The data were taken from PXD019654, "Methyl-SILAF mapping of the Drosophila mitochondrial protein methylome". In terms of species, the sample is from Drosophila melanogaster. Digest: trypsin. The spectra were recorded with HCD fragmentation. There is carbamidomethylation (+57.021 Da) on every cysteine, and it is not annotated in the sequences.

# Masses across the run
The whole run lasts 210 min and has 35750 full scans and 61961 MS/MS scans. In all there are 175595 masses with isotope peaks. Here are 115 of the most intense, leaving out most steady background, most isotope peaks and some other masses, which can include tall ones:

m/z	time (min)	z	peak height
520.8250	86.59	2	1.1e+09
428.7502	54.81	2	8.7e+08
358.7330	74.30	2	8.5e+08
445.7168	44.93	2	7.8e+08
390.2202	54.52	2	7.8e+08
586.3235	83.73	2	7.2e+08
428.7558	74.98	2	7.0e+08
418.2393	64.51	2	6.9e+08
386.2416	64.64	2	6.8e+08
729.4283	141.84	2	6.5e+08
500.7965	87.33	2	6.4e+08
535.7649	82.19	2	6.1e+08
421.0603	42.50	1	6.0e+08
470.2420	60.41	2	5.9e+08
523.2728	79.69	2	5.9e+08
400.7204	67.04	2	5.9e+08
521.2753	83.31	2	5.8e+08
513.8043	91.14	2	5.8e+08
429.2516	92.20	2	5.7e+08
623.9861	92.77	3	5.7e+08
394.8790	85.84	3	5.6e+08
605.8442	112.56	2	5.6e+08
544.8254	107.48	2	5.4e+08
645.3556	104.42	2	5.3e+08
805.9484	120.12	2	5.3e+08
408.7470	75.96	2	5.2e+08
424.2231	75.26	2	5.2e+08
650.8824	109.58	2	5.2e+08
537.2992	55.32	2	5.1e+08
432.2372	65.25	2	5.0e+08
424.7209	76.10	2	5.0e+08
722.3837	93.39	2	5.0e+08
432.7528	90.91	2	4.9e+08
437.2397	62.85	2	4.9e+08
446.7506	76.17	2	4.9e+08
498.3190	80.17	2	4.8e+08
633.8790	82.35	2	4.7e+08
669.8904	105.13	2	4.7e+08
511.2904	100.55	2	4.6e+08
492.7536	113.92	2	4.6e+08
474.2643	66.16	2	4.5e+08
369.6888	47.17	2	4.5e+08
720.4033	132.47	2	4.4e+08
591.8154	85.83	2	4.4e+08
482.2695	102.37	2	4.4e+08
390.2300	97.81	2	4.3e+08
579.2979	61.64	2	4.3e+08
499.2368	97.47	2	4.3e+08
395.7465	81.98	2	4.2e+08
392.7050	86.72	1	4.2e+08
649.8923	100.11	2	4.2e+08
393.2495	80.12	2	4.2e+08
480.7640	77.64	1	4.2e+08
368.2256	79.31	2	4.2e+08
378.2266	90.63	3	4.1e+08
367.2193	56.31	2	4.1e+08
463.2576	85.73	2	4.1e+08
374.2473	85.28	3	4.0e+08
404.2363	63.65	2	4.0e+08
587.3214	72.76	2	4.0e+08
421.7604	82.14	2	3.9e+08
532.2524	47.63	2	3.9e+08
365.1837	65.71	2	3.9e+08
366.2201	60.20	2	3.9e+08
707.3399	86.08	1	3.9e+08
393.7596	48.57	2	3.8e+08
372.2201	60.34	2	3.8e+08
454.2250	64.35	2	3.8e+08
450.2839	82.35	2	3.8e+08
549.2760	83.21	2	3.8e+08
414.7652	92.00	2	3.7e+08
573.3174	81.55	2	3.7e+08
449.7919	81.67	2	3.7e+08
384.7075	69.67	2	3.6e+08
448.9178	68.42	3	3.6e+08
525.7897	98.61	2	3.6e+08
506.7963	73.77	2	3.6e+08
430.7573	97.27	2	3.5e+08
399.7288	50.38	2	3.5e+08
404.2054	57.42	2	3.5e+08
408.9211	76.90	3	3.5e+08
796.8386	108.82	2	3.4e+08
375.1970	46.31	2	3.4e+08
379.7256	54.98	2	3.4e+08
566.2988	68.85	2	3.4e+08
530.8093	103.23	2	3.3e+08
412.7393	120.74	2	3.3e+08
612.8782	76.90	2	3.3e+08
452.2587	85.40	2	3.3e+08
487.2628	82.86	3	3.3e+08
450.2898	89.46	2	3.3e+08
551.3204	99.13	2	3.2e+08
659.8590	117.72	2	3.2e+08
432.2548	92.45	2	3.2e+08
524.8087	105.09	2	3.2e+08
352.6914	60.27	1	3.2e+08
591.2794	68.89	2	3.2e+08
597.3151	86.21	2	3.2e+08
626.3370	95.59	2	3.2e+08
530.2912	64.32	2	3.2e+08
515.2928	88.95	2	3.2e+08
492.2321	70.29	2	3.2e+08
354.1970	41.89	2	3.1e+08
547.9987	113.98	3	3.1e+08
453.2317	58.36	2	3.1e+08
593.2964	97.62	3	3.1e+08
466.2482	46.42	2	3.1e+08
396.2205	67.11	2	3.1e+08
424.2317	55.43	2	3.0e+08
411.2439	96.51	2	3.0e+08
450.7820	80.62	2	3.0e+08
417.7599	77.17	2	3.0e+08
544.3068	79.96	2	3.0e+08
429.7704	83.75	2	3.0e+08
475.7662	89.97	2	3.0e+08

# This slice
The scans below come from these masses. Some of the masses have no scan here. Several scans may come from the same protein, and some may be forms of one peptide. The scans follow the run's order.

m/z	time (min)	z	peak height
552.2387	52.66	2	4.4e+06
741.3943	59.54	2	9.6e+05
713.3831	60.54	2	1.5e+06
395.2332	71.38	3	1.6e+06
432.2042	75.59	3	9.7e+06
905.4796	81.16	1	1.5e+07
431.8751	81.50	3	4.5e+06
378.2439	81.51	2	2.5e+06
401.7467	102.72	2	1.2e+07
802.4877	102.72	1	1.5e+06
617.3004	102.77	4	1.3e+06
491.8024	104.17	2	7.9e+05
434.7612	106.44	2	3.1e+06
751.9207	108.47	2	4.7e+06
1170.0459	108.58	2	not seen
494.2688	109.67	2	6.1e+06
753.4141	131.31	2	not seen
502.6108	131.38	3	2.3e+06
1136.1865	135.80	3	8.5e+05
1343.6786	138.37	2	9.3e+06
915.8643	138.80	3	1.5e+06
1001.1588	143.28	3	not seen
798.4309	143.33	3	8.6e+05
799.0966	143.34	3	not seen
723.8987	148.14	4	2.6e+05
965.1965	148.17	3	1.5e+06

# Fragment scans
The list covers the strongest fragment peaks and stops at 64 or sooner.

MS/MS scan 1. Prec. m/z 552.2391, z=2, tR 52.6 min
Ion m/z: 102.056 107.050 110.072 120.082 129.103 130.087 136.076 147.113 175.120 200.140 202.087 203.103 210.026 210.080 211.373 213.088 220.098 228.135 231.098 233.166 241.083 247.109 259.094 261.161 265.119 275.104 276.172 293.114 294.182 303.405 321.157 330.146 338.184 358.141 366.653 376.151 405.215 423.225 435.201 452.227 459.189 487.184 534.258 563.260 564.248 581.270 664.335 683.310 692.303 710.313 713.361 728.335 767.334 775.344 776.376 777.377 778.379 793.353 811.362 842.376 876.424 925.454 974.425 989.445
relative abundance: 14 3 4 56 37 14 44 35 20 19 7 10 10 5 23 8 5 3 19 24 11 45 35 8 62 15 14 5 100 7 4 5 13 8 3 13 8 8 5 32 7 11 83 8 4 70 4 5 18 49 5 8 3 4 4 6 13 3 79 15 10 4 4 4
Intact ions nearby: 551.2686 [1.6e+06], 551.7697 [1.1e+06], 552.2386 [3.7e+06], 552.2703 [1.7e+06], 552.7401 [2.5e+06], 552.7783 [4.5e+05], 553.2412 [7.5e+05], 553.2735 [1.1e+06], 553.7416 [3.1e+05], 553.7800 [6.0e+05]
Candidates, best first: {"EYTEENYR": 0.99}
Protein: glycerol kinase (Gk2, Q9W095)
Interpreted peaks: 102.056 a1, 136.076 Imm-Y, 175.120 y1, 265.119 a2, 275.104 b2-H2O, 293.114 b2, 321.157 y2-NH3, 338.184 y2, 376.151 b3-H2O, 435.201 y3-NH3, 452.227 y3, 563.260 y4-H2O, 564.248 y4-NH3, 581.270 y4, 692.303 y5-H2O, 710.313 y5, 793.353 y6-H2O, 811.362 y6, 974.425 y7

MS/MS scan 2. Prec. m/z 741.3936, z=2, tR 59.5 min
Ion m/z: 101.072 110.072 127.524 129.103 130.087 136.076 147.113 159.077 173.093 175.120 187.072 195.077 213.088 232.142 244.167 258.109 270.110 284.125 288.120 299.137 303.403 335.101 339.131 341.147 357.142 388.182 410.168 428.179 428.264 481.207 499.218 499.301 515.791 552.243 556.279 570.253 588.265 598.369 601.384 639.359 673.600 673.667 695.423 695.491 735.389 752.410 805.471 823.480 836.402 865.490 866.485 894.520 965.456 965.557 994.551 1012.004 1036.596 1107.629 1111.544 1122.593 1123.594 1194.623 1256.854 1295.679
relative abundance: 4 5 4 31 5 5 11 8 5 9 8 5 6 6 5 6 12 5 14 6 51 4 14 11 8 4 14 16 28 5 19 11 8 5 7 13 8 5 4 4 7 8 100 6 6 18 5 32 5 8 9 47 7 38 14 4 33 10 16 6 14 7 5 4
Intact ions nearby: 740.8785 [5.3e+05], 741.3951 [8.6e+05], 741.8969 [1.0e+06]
Candidates, best first: {"ETGSAAAAQPVAPVGR": 0.99}
Protein: RE23670p (Dmel\CG10914, Q8SZ15)
Interpreted peaks: 101.072 Imm-Q, 159.077 int TG, 175.120 y1, 213.088 b2-H2O, 232.142 y2, 270.110 b3-H2O, 288.120 b3, 357.142 b4-H2O, 428.179 b5-H2O, 428.264 y4, 499.218 b6-H2O, 499.301 y5, 570.253 b7-H2O, 588.265 b7, 598.369 y6, 695.423 y7, 823.480 y8, 894.520 y9, 965.557 y10, 1036.596 y11, 1107.629 y12

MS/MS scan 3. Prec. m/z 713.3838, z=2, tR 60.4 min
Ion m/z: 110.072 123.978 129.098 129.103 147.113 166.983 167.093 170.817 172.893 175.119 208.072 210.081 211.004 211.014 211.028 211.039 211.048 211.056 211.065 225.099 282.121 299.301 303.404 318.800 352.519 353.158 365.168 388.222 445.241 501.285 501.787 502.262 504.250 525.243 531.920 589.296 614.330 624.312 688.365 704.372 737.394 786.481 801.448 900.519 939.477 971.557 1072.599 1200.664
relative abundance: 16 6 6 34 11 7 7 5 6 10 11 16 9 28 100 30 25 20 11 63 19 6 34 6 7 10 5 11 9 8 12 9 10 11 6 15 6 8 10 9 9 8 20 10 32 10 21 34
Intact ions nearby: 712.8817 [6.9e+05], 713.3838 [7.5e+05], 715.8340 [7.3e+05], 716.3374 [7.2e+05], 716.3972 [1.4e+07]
Candidates, best first: {"SHGATAVLVSGGPGSK at M+1": 0.99}
Protein: GEO11136p1 (Dmel\CG34026, Q2PE22)
Interpreted peaks: 110.072 Imm-H, 129.103 y1-H2O, 147.113 y1, 225.099 b2, 282.121 b3, 353.158 b4, 388.222 y4, 445.241 y5, 502.262 y6, 525.243 b6, 589.296 y7, 624.312 b7, 688.365 y8, 704.372 prec-NH3++, 737.394 b8, 801.448 y9, 900.519 y10, 971.557 y11, 1072.599 y12, 1200.664 y14

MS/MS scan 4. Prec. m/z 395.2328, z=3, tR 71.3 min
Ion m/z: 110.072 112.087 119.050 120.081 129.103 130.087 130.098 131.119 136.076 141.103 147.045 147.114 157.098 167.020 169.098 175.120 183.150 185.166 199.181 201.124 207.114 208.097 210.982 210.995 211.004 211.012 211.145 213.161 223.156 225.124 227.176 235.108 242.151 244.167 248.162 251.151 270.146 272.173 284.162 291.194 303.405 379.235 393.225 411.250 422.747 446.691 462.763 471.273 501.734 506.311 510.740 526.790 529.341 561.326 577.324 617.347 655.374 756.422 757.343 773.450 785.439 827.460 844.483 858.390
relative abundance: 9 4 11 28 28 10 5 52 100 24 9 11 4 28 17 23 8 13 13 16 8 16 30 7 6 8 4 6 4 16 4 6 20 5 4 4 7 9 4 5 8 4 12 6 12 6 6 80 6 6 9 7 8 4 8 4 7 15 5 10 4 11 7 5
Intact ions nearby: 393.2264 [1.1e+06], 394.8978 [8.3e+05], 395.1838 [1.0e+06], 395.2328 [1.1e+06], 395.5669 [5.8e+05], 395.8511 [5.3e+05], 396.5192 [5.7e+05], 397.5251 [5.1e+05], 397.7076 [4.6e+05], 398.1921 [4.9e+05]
Candidates, best first: {"LQPATMIRPR at M+1": 0.99}
Protein: RE23670p (Dmel\CG10914, Q8SZ15)
Interpreted peaks: 112.087 Imm-R-NH3, 175.120 y1, 225.124 b2-NH3, 242.151 b2, 270.146 int PAT, 272.173 y2, 411.250 y3-NH3, 422.747 y7++, 462.763 y8-NH3++, 471.273 y8++, 526.790 y9-NH3++, 655.374 y5-NH3, 756.422 y6-NH3, 773.450 y6, 827.460 y7-NH3, 844.483 y7

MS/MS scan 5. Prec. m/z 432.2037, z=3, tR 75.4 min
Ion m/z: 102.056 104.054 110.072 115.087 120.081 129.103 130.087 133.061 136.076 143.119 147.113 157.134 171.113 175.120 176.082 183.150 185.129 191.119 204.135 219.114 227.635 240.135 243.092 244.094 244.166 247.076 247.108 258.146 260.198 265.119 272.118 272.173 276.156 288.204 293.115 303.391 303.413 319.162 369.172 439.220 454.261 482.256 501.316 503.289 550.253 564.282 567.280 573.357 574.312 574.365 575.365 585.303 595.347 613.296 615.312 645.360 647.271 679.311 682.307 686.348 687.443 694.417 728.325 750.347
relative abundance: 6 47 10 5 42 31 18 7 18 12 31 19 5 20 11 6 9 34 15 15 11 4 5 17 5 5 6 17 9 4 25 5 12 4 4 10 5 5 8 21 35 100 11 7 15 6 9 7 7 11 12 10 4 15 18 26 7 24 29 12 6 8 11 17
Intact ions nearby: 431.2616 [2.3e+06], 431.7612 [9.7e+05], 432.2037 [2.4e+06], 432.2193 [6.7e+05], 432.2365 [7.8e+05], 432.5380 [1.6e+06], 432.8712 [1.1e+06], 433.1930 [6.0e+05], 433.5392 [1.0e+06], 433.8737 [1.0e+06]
Candidates, best first: no confident match

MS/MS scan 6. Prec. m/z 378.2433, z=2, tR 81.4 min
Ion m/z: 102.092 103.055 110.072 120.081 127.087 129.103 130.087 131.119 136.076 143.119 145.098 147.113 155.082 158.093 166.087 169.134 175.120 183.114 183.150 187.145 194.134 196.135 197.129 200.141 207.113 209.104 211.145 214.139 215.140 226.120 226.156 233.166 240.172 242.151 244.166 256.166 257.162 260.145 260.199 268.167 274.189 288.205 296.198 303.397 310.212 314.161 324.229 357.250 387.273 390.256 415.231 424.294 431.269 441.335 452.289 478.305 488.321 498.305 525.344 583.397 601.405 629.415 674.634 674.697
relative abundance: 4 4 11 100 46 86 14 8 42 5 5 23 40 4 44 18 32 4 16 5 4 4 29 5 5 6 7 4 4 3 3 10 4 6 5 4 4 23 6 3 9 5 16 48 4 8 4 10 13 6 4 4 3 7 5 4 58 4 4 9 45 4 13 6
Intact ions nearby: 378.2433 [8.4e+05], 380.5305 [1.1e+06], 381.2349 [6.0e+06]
Candidates, best first: {"GPLTLVR": 0.98}
Protein: Ribosome-releasing factor 2, mitochondrial (mRRF2, Q9VCX4)
Interpreted peaks: 127.087 a2, 155.082 b2, 158.093 y1-NH3, 175.120 y1, 240.172 a3, 257.162 y2-NH3, 268.167 b3, 274.189 y2, 387.273 y3, 488.321 y4, 583.397 y5-H2O, 601.405 y5

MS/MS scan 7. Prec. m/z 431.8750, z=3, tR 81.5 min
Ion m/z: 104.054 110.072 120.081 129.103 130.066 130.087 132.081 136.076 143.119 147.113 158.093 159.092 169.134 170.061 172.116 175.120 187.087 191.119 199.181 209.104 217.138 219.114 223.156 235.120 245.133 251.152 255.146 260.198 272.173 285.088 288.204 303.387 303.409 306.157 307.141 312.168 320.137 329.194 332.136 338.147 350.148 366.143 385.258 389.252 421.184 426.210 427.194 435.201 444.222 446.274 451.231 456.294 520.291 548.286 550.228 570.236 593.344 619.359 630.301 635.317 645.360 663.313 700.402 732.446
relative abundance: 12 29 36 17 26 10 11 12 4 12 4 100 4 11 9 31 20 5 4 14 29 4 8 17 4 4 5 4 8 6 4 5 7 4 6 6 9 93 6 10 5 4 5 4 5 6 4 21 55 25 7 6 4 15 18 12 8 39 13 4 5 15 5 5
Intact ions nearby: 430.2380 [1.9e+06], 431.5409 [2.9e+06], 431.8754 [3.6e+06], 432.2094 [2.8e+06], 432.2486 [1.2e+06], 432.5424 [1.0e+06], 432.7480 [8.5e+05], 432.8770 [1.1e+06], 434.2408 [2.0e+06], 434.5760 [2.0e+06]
Candidates, best first: {"MTHAEMFGTIR": 0.95}
Protein: Solute carrier family 25 protein Shawn (Shawn, Q9VWG0)
Interpreted peaks: 104.054 Imm-M, 110.072 Imm-H, 120.081 Imm-F, 158.093 y1-NH3, 175.120 y1, 288.204 y2, 389.252 y3, 446.274 y4, 570.236 b5, 593.344 y5
Further peaks fit a co-eluting peptide: DPHAELWDGPR (3+, m/z 431.54): 272.173 y2, 329.194 y3, 350.148 b3, 421.184 b4, 444.222 y4, 550.228 b5, 630.301 y5, 663.313 b6

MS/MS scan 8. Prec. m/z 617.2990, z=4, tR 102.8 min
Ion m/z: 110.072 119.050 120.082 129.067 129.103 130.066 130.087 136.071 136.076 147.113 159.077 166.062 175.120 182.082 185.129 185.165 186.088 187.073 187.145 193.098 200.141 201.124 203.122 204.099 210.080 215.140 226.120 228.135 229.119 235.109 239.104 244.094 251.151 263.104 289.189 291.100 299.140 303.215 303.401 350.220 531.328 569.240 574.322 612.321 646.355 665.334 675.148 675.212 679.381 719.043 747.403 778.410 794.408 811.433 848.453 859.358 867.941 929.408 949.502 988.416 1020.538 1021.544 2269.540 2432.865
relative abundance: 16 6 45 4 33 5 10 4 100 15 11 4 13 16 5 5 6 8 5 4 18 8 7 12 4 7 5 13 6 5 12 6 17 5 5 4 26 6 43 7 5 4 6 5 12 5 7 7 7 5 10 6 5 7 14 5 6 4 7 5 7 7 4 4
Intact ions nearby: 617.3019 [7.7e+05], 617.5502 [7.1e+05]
Candidates, best first: {"YYENVHYDTFLATTTDVERK at M+1": 0.85}
Protein: glycerol kinase (Gk2, Q9W095)
Interpreted peaks: 110.072 Imm-H, 120.082 Imm-F, 129.103 y1-H2O, 130.087 y1-NH3, 136.076 Imm-Y, 147.113 y1, 299.140 a2, 303.215 y2, 531.328 y4, 646.355 y5, 747.403 y6, 848.453 y7, 949.502 y8, 1020.538 y9, 1021.544 y9 isotope

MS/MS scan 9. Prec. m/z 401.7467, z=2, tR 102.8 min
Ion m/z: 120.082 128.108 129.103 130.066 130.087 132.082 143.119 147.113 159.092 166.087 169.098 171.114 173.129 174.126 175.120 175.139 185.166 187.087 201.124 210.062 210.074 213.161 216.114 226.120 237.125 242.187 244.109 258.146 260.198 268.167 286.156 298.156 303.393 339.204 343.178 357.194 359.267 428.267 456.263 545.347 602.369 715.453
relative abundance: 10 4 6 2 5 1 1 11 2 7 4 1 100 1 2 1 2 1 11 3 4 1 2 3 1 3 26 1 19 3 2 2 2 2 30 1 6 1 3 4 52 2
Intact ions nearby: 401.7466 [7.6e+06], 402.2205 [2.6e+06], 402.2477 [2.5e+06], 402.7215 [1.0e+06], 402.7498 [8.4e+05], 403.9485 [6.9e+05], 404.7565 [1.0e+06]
Candidates, best first: {"SLGWVIK": 0.99}
Protein: glycerol kinase (Gk2, Q9W095)
Interpreted peaks: 129.103 y1-H2O, 130.087 y1-NH3, 143.119 int LG-CO, 147.113 y1, 159.092 Imm-W, 171.114 int LG, 173.129 a2, 185.166 int VI-CO, 201.124 b2, 213.161 int VI, 216.114 int GW-CO, 242.187 y2-H2O, 244.109 int GW, 258.146 b3, 260.198 y2, 286.156 int WV, 343.178 int GWV, 357.194 int LGW, 359.267 y3, 456.263 int LGWV, 545.347 y4, 602.369 y5, 715.453 y6

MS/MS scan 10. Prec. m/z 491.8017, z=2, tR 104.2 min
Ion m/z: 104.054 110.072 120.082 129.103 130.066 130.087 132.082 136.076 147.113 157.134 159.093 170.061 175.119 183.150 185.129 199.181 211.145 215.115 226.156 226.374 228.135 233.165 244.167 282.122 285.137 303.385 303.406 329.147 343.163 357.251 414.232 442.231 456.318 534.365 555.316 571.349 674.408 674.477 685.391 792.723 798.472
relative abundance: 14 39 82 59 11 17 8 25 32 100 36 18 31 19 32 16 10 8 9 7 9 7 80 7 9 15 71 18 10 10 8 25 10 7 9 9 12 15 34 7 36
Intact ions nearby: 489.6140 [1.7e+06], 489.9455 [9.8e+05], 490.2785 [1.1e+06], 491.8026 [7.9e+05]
Candidates, best first: {"ALINDVLPK": 0.99}
Protein: Ribosome-releasing factor 2, mitochondrial (mRRF2, Q9VCX4)
Interpreted peaks: 129.103 y1-H2O, 130.087 y1-NH3, 147.113 y1, 157.134 a2, 185.129 b2, 226.156 y2-H2O, 244.167 y2, 329.147 int NDV, 343.163 int IND, 357.251 y3, 442.231 int INDV, 456.318 y4, 571.349 y5, 685.391 y6, 798.472 y7

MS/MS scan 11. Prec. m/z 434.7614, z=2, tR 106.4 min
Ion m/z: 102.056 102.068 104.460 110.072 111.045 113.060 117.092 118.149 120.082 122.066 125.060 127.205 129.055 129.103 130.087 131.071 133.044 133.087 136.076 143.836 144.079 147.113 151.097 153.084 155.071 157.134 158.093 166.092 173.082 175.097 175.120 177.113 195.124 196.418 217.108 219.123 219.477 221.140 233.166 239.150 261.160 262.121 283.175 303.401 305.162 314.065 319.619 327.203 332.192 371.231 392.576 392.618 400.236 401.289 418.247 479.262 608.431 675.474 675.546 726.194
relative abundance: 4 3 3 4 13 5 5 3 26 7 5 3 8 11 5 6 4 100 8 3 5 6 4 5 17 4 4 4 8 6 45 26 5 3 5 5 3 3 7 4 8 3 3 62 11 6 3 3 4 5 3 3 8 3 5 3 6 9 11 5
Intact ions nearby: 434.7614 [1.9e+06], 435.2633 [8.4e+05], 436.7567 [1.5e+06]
Candidates, best first: no reliable match

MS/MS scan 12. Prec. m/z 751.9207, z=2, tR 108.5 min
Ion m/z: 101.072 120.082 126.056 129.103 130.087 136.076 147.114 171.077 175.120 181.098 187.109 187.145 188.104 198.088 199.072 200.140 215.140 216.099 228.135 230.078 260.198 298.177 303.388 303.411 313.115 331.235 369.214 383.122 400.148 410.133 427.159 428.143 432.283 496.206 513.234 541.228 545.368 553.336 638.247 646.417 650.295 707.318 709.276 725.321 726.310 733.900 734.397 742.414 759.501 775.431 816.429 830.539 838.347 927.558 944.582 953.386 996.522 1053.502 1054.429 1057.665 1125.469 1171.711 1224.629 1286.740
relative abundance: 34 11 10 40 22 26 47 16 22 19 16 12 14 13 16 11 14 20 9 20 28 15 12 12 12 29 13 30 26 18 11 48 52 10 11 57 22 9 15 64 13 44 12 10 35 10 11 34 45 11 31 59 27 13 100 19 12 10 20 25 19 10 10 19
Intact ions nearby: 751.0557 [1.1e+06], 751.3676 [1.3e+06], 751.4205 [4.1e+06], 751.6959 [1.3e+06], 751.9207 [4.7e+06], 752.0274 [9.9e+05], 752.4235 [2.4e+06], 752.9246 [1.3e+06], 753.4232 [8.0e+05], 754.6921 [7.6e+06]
Candidates, best first: {"QSDNLNALTITAIK at M+1": 0.99}
Protein: GEO11136p1 (Dmel\CG34026, Q2PE22)
Interpreted peaks: 101.072 a1, 129.103 y1-H2O, 130.087 y1-NH3, 147.114 y1, 187.145 int LT-CO, 188.104 a2, 198.088 b2-H2O, 199.072 b2-NH3, 200.140 int NL-CO, 215.140 int LT, 216.099 b2, 228.135 int NL, 230.078 int DN, 260.198 y2, 313.115 b3-H2O, 331.235 y3, 427.159 b4-H2O, 428.143 b4-NH3, 432.283 y4, 541.228 b5-NH3, 545.368 y5, 646.417 y6, 725.321 b7-H2O, 726.310 b7-NH3, 742.414 prec-H2O++, 759.501 y7, 830.539 y8, 927.558 y9-NH3, 944.582 y9, 1057.665 y10, 1171.711 y11, 1224.629 b12-H2O, 1286.740 y12

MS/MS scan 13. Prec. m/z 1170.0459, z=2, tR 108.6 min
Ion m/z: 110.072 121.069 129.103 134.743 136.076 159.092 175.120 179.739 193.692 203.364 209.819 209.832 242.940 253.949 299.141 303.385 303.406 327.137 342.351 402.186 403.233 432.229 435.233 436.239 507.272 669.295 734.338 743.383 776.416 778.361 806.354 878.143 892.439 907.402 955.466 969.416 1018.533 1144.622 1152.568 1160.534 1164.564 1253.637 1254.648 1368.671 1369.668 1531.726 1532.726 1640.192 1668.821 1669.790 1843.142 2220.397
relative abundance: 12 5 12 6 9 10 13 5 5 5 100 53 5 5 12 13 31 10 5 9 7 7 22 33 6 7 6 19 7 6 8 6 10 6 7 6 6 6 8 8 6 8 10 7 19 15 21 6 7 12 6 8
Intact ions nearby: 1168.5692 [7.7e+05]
Candidates, best first: {"YYENVHYDTFLATTTDVER at M+2": 0.99}
Protein: glycerol kinase (Gk2, Q9W095)
Interpreted peaks: 110.072 Imm-H, 136.076 Imm-Y, 175.120 y1, 299.141 a2, 327.137 b2, 403.233 y3, 669.295 b5, 778.361 a6, 806.354 b6, 892.439 y8, 969.416 b7, 1152.568 y10, 1160.534 prec-NH3++, 1253.637 y11, 1254.648 y11 isotope, 1368.671 y12, 1369.668 y12 isotope, 1531.726 y13, 1532.726 y13 isotope

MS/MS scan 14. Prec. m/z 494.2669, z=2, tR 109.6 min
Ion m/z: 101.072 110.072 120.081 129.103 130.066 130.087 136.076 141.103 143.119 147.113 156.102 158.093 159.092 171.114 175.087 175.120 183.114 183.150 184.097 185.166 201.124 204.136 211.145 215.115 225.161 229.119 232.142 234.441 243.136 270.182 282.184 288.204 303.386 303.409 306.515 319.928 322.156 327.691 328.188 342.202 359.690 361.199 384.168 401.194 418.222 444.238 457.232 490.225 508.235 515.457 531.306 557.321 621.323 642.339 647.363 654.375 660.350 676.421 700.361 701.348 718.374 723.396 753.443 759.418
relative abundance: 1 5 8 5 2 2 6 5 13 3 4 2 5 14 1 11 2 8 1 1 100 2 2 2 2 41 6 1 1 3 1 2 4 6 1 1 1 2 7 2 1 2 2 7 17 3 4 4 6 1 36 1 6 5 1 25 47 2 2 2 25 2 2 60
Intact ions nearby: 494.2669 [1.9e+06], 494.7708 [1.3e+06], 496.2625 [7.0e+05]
Candidates, best first: {"DIVEIWGR": 0.99}
Protein: GEO11136p1 (Dmel\CG34026, Q2PE22)
Interpreted peaks: 158.093 y1-NH3, 159.092 Imm-W, 175.120 y1, 201.124 a2, 215.115 y2-NH3, 229.119 b2, 232.142 y2, 243.136 int EI, 328.188 b3, 342.202 int IVE, 401.194 y3-NH3, 418.222 y3, 457.232 b4, 531.306 y4, 642.339 y5-H2O, 660.350 y5, 759.418 y6

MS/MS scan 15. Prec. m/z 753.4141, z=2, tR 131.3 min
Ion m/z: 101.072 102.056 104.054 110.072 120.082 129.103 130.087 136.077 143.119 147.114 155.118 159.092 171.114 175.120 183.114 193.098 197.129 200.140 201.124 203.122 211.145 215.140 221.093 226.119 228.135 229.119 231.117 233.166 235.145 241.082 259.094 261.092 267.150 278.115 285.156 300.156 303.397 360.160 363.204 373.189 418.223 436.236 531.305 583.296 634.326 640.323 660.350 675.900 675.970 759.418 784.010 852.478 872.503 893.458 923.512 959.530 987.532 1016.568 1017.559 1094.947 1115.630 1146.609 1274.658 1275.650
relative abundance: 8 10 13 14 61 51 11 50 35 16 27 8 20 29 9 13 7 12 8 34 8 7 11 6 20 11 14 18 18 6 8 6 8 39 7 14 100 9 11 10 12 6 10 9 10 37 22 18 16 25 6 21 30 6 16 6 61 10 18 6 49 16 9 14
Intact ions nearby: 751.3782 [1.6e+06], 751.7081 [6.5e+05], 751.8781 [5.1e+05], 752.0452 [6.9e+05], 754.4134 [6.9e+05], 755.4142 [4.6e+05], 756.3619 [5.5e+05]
Against scan 14, this peptide measures about 518.29 Da heavier. Shared peaks include scan 14's y1, y3, y4, y5 and y6.
Candidates, best first: {"GYGIKDIVEIWGR": 0.99}
Protein: GEO11136p1 (Dmel\CG34026, Q2PE22)
Interpreted peaks: 102.056 Imm-E, 136.077 Imm-Y, 159.092 Imm-W, 175.120 y1, 193.098 a2, 221.093 b2, 278.115 b3, 373.189 b4-H2O, 418.223 y3, 531.305 y4, 634.326 b6, 660.350 y5, 759.418 y6, 872.503 y7, 987.532 y8, 1115.630 y9

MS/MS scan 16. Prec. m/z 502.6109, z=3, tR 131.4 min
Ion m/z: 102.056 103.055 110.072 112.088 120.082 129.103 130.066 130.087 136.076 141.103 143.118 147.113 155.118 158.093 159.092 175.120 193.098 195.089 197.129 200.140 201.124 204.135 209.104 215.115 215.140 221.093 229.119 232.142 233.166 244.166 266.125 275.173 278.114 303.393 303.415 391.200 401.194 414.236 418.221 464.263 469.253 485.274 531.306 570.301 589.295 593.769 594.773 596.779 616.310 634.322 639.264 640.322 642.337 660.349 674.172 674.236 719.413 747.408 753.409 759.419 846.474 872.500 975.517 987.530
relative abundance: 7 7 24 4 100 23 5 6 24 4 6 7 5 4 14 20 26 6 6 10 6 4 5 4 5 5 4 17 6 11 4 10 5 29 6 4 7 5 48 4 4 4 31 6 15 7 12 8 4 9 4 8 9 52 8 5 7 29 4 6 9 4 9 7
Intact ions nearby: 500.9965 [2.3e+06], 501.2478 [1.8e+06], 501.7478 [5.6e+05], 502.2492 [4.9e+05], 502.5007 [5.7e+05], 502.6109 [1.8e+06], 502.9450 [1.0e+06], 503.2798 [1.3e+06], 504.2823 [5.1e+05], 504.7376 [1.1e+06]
The same neutral mass as scan 15, at another charge and at about the same time. Shared peaks include that scan's b6, y1, y3, y4, y5, y6, y7 and y8.
Candidates, best first: {"GYGIKDIVEIWGR": 0.99}
Protein: GEO11136p1 (Dmel\CG34026, Q2PE22)
Interpreted peaks: 102.056 Imm-E, 112.088 Imm-R-NH3, 136.076 Imm-Y, 158.093 y1-NH3, 159.092 Imm-W, 175.120 y1, 193.098 a2, 201.124 int DI-CO, 215.115 y2-NH3, 221.093 b2, 229.119 int DI, 232.142 y2, 278.114 b3, 391.200 b4, 401.194 y3-NH3, 414.236 int GIKD, 418.221 y3, 531.306 y4, 616.310 b6-H2O, 634.322 b6, 642.337 y5-H2O, 660.349 y5, 719.413 a7, 747.408 b7, 753.409 prec++, 759.419 y6, 846.474 b8, 872.500 y7, 975.517 b9, 987.530 y8

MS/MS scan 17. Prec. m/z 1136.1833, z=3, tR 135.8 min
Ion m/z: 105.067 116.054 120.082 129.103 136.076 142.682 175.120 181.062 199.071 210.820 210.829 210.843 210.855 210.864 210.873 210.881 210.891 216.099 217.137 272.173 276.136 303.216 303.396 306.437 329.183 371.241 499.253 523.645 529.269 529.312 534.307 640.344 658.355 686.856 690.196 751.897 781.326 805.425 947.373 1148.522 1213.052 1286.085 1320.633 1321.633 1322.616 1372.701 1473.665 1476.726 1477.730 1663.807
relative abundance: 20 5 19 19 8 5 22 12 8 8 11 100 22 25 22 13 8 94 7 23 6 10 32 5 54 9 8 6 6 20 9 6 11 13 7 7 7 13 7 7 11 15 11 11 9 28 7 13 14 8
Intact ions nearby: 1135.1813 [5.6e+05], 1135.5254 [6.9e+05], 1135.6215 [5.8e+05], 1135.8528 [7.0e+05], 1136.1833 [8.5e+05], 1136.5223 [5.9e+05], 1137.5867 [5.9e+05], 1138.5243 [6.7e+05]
Candidates, best first: {"SQLMDSTAFGAAMCAAQADGVN[+0.9840]LCQFEPEKR at M+2": 0.65, "SQLMDSTAFGAAMCAAQADGVNLCQ[+0.9840]FEPEKR at M+2": 0.20}
Protein: glycerol kinase (Gk2, Q9W095)
Interpreted peaks, taking the likeliest candidate: 120.082 Imm-F, 175.120 y1, 199.071 b2-NH3, 216.099 b2, 276.136 int AFG, 303.216 y2, 329.183 b3, 529.312 y4, 640.344 y5-H2O, 658.355 y5, 805.425 y6, 1148.522 y20++, 1286.085 y23++, 1321.633 y10, 1477.730 y12, 1663.807 y14

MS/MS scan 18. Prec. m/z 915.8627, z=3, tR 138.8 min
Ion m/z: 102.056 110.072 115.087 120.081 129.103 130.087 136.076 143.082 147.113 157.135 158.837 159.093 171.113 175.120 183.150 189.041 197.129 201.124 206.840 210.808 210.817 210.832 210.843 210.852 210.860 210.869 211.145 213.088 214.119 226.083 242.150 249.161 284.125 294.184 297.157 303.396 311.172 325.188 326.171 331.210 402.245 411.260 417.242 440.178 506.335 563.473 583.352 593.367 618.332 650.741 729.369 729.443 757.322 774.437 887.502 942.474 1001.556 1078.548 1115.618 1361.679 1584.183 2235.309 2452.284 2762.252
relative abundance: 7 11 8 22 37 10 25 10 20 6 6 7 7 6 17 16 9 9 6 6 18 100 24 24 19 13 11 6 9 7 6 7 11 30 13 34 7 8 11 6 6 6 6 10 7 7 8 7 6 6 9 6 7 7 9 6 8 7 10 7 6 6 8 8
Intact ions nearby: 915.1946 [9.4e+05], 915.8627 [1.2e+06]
Candidates, best first: unidentified

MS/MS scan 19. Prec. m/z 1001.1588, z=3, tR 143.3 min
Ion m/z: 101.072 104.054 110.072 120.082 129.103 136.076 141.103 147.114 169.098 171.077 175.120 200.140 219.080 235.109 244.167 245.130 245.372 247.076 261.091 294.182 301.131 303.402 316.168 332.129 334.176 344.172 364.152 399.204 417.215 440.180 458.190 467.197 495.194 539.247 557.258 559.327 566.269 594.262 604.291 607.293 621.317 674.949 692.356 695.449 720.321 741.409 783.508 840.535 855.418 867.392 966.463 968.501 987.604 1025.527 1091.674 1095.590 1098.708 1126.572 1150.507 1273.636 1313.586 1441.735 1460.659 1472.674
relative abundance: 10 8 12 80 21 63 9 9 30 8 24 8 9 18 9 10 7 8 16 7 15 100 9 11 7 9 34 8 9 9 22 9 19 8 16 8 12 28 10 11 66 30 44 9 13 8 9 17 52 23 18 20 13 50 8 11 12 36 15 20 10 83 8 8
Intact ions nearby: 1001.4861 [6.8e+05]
Candidates, best first: {"YAEMVPTSGDVYFVPAFTGLYAPYWR at M+1": 0.99}
Protein: glycerol kinase (Gk2, Q9W095)
Interpreted peaks: 104.054 Imm-M, 120.082 Imm-F, 136.076 Imm-Y, 141.103 int PA-CO, 169.098 int PA, 175.120 y1, 235.109 b2, 261.091 int EM, 316.168 int PAF, 332.129 int AEM, 334.176 int GLY, 344.172 y2-NH3, 364.152 b3, 417.215 int PAFT, 458.190 int PTSGD, 467.197 a4, 495.194 b4, 557.258 int PTSGDV, 566.269 a5, 594.262 b5, 604.291 y4-NH3, 621.317 y4, 692.356 y5, 855.418 y6, 968.501 y7, 1025.527 y8, 1126.572 y9, 1150.507 b11, 1273.636 y10, 1313.586 b12, 1441.735 y12, 1460.659 b13

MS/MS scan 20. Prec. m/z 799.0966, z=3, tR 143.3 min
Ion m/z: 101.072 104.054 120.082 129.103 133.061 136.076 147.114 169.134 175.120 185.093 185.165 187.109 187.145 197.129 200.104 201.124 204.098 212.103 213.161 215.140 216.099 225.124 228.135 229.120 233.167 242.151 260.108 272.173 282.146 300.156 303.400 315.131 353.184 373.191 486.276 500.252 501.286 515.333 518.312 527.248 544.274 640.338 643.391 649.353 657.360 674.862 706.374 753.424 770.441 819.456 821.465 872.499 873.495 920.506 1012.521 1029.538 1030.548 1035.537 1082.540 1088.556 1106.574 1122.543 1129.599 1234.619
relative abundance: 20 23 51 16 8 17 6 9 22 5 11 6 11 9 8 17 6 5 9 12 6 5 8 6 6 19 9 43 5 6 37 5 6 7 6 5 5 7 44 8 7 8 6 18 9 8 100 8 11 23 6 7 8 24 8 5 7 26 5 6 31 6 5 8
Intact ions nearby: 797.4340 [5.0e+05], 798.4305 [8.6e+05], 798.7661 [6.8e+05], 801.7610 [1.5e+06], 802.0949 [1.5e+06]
Candidates, best first: {"LTTNNLLM[+15.9949]QLQADTIGMPVFR at M+3": 0.90}
Protein: glycerol kinase (Gk2, Q9W095)
Interpreted peaks: 101.072 Imm-Q, 104.054 Imm-M, 120.082 Imm-F, 175.120 y1, 187.145 a2, 197.129 b2-H2O, 200.104 int QA, 215.140 b2, 216.099 int TN, 228.135 int NL, 242.151 int QL, 315.131 int QAD, 501.286 y4-NH3, 518.312 y4, 527.248 b5-NH3, 544.274 b5, 640.338 b6-NH3, 649.353 y5, 657.360 b6, 706.374 y6, 753.424 b7-NH3, 770.441 b7, 819.456 y7, 920.506 y8, 1035.537 y9, 1088.556 y10-H2O, 1106.574 y10, 1234.619 y11

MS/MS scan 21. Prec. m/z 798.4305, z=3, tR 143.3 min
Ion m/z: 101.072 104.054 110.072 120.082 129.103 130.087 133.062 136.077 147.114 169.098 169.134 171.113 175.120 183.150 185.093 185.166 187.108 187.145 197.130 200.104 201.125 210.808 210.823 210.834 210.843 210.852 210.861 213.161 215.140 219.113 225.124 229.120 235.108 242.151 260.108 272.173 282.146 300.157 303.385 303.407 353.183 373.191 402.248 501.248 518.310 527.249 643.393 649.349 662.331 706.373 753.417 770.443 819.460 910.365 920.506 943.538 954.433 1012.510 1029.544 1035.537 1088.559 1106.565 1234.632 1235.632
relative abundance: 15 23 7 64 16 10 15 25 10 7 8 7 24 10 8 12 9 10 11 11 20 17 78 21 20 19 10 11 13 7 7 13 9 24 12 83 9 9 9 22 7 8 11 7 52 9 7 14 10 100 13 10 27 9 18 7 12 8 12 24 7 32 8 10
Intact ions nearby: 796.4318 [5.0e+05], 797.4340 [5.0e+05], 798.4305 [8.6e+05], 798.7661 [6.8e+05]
Candidates, best first: {"LTTNNLLM[+15.9949]QLQADTIGMPVFR at M+1": 0.85}
Protein: glycerol kinase (Gk2, Q9W095)
Interpreted peaks: 101.072 Imm-Q, 104.054 Imm-M, 120.082 Imm-F, 171.113 int IG, 175.120 y1, 187.145 a2, 197.130 b2-H2O, 200.104 int QA, 215.140 b2, 242.151 int QL, 518.310 y4, 527.249 b5-NH3, 649.349 y5, 706.373 y6, 753.417 b7-NH3, 770.443 b7, 819.460 y7, 920.506 y8, 1035.537 y9, 1088.559 y10-H2O, 1106.565 y10, 1234.632 y11, 1235.632 y11 isotope

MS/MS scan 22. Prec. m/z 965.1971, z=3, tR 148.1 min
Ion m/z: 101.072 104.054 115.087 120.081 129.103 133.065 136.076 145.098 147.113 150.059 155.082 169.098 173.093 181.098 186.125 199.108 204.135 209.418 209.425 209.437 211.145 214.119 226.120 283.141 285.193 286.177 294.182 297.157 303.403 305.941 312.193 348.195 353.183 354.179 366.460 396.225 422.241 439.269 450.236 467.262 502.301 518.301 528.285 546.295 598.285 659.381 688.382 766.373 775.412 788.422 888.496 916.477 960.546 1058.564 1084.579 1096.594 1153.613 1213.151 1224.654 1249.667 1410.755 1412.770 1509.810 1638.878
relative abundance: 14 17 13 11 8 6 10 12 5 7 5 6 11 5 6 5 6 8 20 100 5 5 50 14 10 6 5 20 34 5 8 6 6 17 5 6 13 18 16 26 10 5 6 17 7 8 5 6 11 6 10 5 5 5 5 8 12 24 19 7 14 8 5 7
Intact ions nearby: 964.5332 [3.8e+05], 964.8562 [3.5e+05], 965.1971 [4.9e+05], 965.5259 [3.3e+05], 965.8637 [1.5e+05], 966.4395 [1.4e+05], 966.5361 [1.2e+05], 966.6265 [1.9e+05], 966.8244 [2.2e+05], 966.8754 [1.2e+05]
Candidates, best first: {"LGPQAPTIYAIEGAVSVAGHALSWLQNK at M+2": 0.90}
Protein: glycerol kinase (Gk2, Q9W095)
Interpreted peaks: 101.072 Imm-Q, 129.103 y1-H2O, 136.076 Imm-Y, 147.113 y1, 283.141 int GPQ, 286.177 int VSV, 294.182 int PTI-H2O, 297.157 int PQA, 312.193 int PTI, 348.195 int IYA, 354.179 int GPQA, 396.225 b4, 439.269 a5, 450.236 b5-NH3, 467.262 b5, 502.301 y4, 546.295 int PTIYA, 659.381 int PTIYAI, 688.382 y5, 775.412 y6, 888.496 y7, 1096.594 y9, 1153.613 y10, 1213.151 y23++, 1224.654 y11, 1410.755 y13, 1509.810 y14

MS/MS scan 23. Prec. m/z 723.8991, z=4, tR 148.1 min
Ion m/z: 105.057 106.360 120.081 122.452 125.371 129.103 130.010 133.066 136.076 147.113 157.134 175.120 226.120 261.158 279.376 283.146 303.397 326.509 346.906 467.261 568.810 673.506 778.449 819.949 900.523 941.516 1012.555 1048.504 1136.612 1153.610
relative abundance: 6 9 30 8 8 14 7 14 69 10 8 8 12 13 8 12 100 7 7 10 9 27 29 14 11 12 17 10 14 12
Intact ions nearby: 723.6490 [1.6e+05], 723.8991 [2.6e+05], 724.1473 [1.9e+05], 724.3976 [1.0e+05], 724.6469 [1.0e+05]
Candidates, best first: {"LGPQAPTIYAIEGAVSVAGHALSWLQNK at M+1": 0.90}
Protein: glycerol kinase (Gk2, Q9W095)
Interpreted peaks: 129.103 y1-H2O, 136.076 Imm-Y, 147.113 y1, 261.158 y2, 467.261 b5, 778.449 b8, 941.516 b9, 1012.555 b10, 1153.610 y10

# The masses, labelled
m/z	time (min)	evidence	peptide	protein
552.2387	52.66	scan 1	EYTEENYR	Gk2
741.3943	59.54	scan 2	ETGSAAAAQPVAPVGR	RE23670p (Q8SZ15)
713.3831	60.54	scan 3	SHGATAVLVSGGPGSK at M+1	GEO11136p1 (Q2PE22)
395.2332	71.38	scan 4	LQPATMIRPR at M+1	RE23670p (Q8SZ15)
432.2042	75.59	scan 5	unlabelled	-
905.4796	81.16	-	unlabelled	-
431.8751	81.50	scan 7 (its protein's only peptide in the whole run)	MTHAEMFGTIR	Shawn (rests on one peptide)
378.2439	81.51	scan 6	GPLTLVR	mRRF2
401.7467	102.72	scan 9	SLGWVIK	Gk2
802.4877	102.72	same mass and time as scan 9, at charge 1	SLGWVIK	Gk2
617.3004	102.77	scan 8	YYENVHYDTFLATTTDVERK at M+1	Gk2
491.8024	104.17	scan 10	ALINDVLPK	mRRF2
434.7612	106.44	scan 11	unlabelled	-
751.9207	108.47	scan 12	QSDNLNALTITAIK at M+1	GEO11136p1 (Q2PE22)
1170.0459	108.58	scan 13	YYENVHYDTFLATTTDVER at M+2	Gk2
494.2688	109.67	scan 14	DIVEIWGR	GEO11136p1 (Q2PE22)
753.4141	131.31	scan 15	GYGIKDIVEIWGR	GEO11136p1 (Q2PE22)
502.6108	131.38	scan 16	GYGIKDIVEIWGR	GEO11136p1 (Q2PE22)
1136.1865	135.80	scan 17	SQLMDSTAFGAAMCAAQADGVN[+0.9840]LCQFEPEKR at M+2 (uncertain)	Gk2
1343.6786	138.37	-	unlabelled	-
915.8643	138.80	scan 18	unlabelled	-
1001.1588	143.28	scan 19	YAEMVPTSGDVYFVPAFTGLYAPYWR at M+1	Gk2
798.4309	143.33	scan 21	LTTNNLLM[+15.9949]QLQADTIGMPVFR at M+1	Gk2
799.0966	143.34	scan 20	LTTNNLLM[+15.9949]QLQADTIGMPVFR at M+3	Gk2
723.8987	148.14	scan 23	LGPQAPTIYAIEGAVSVAGHALSWLQNK at M+1	Gk2
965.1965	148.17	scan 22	LGPQAPTIYAIEGAVSVAGHALSWLQNK at M+2	Gk2

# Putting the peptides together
- Scans 1, 8, 9, 13, 17, 19, 20, 21, 22 and 23: 8 peptides of glycerol kinase (Gk2, Q9W095). These scans cover residues 326-353, 366-391, 446-517, 530-536 and 542-549 of its 576 residues.
- Scans 2 and 4: 2 peptides of RE23670p (Dmel\CG10914, Q8SZ15). These scans cover residues 365-380 and 441-450 of its 624 residues.
- Scans 3, 12, 14, 15 and 16: 4 peptides of GEO11136p1 (Dmel\CG34026, Q2PE22). These scans cover residues 59-72, 79-94 and 105-117 of its 117 residues.
- Scans 6 and 10: 2 peptides of Ribosome-releasing factor 2, mitochondrial (mRRF2, Q9VCX4). These scans cover residues 337-343 and 673-681 of its 740 residues.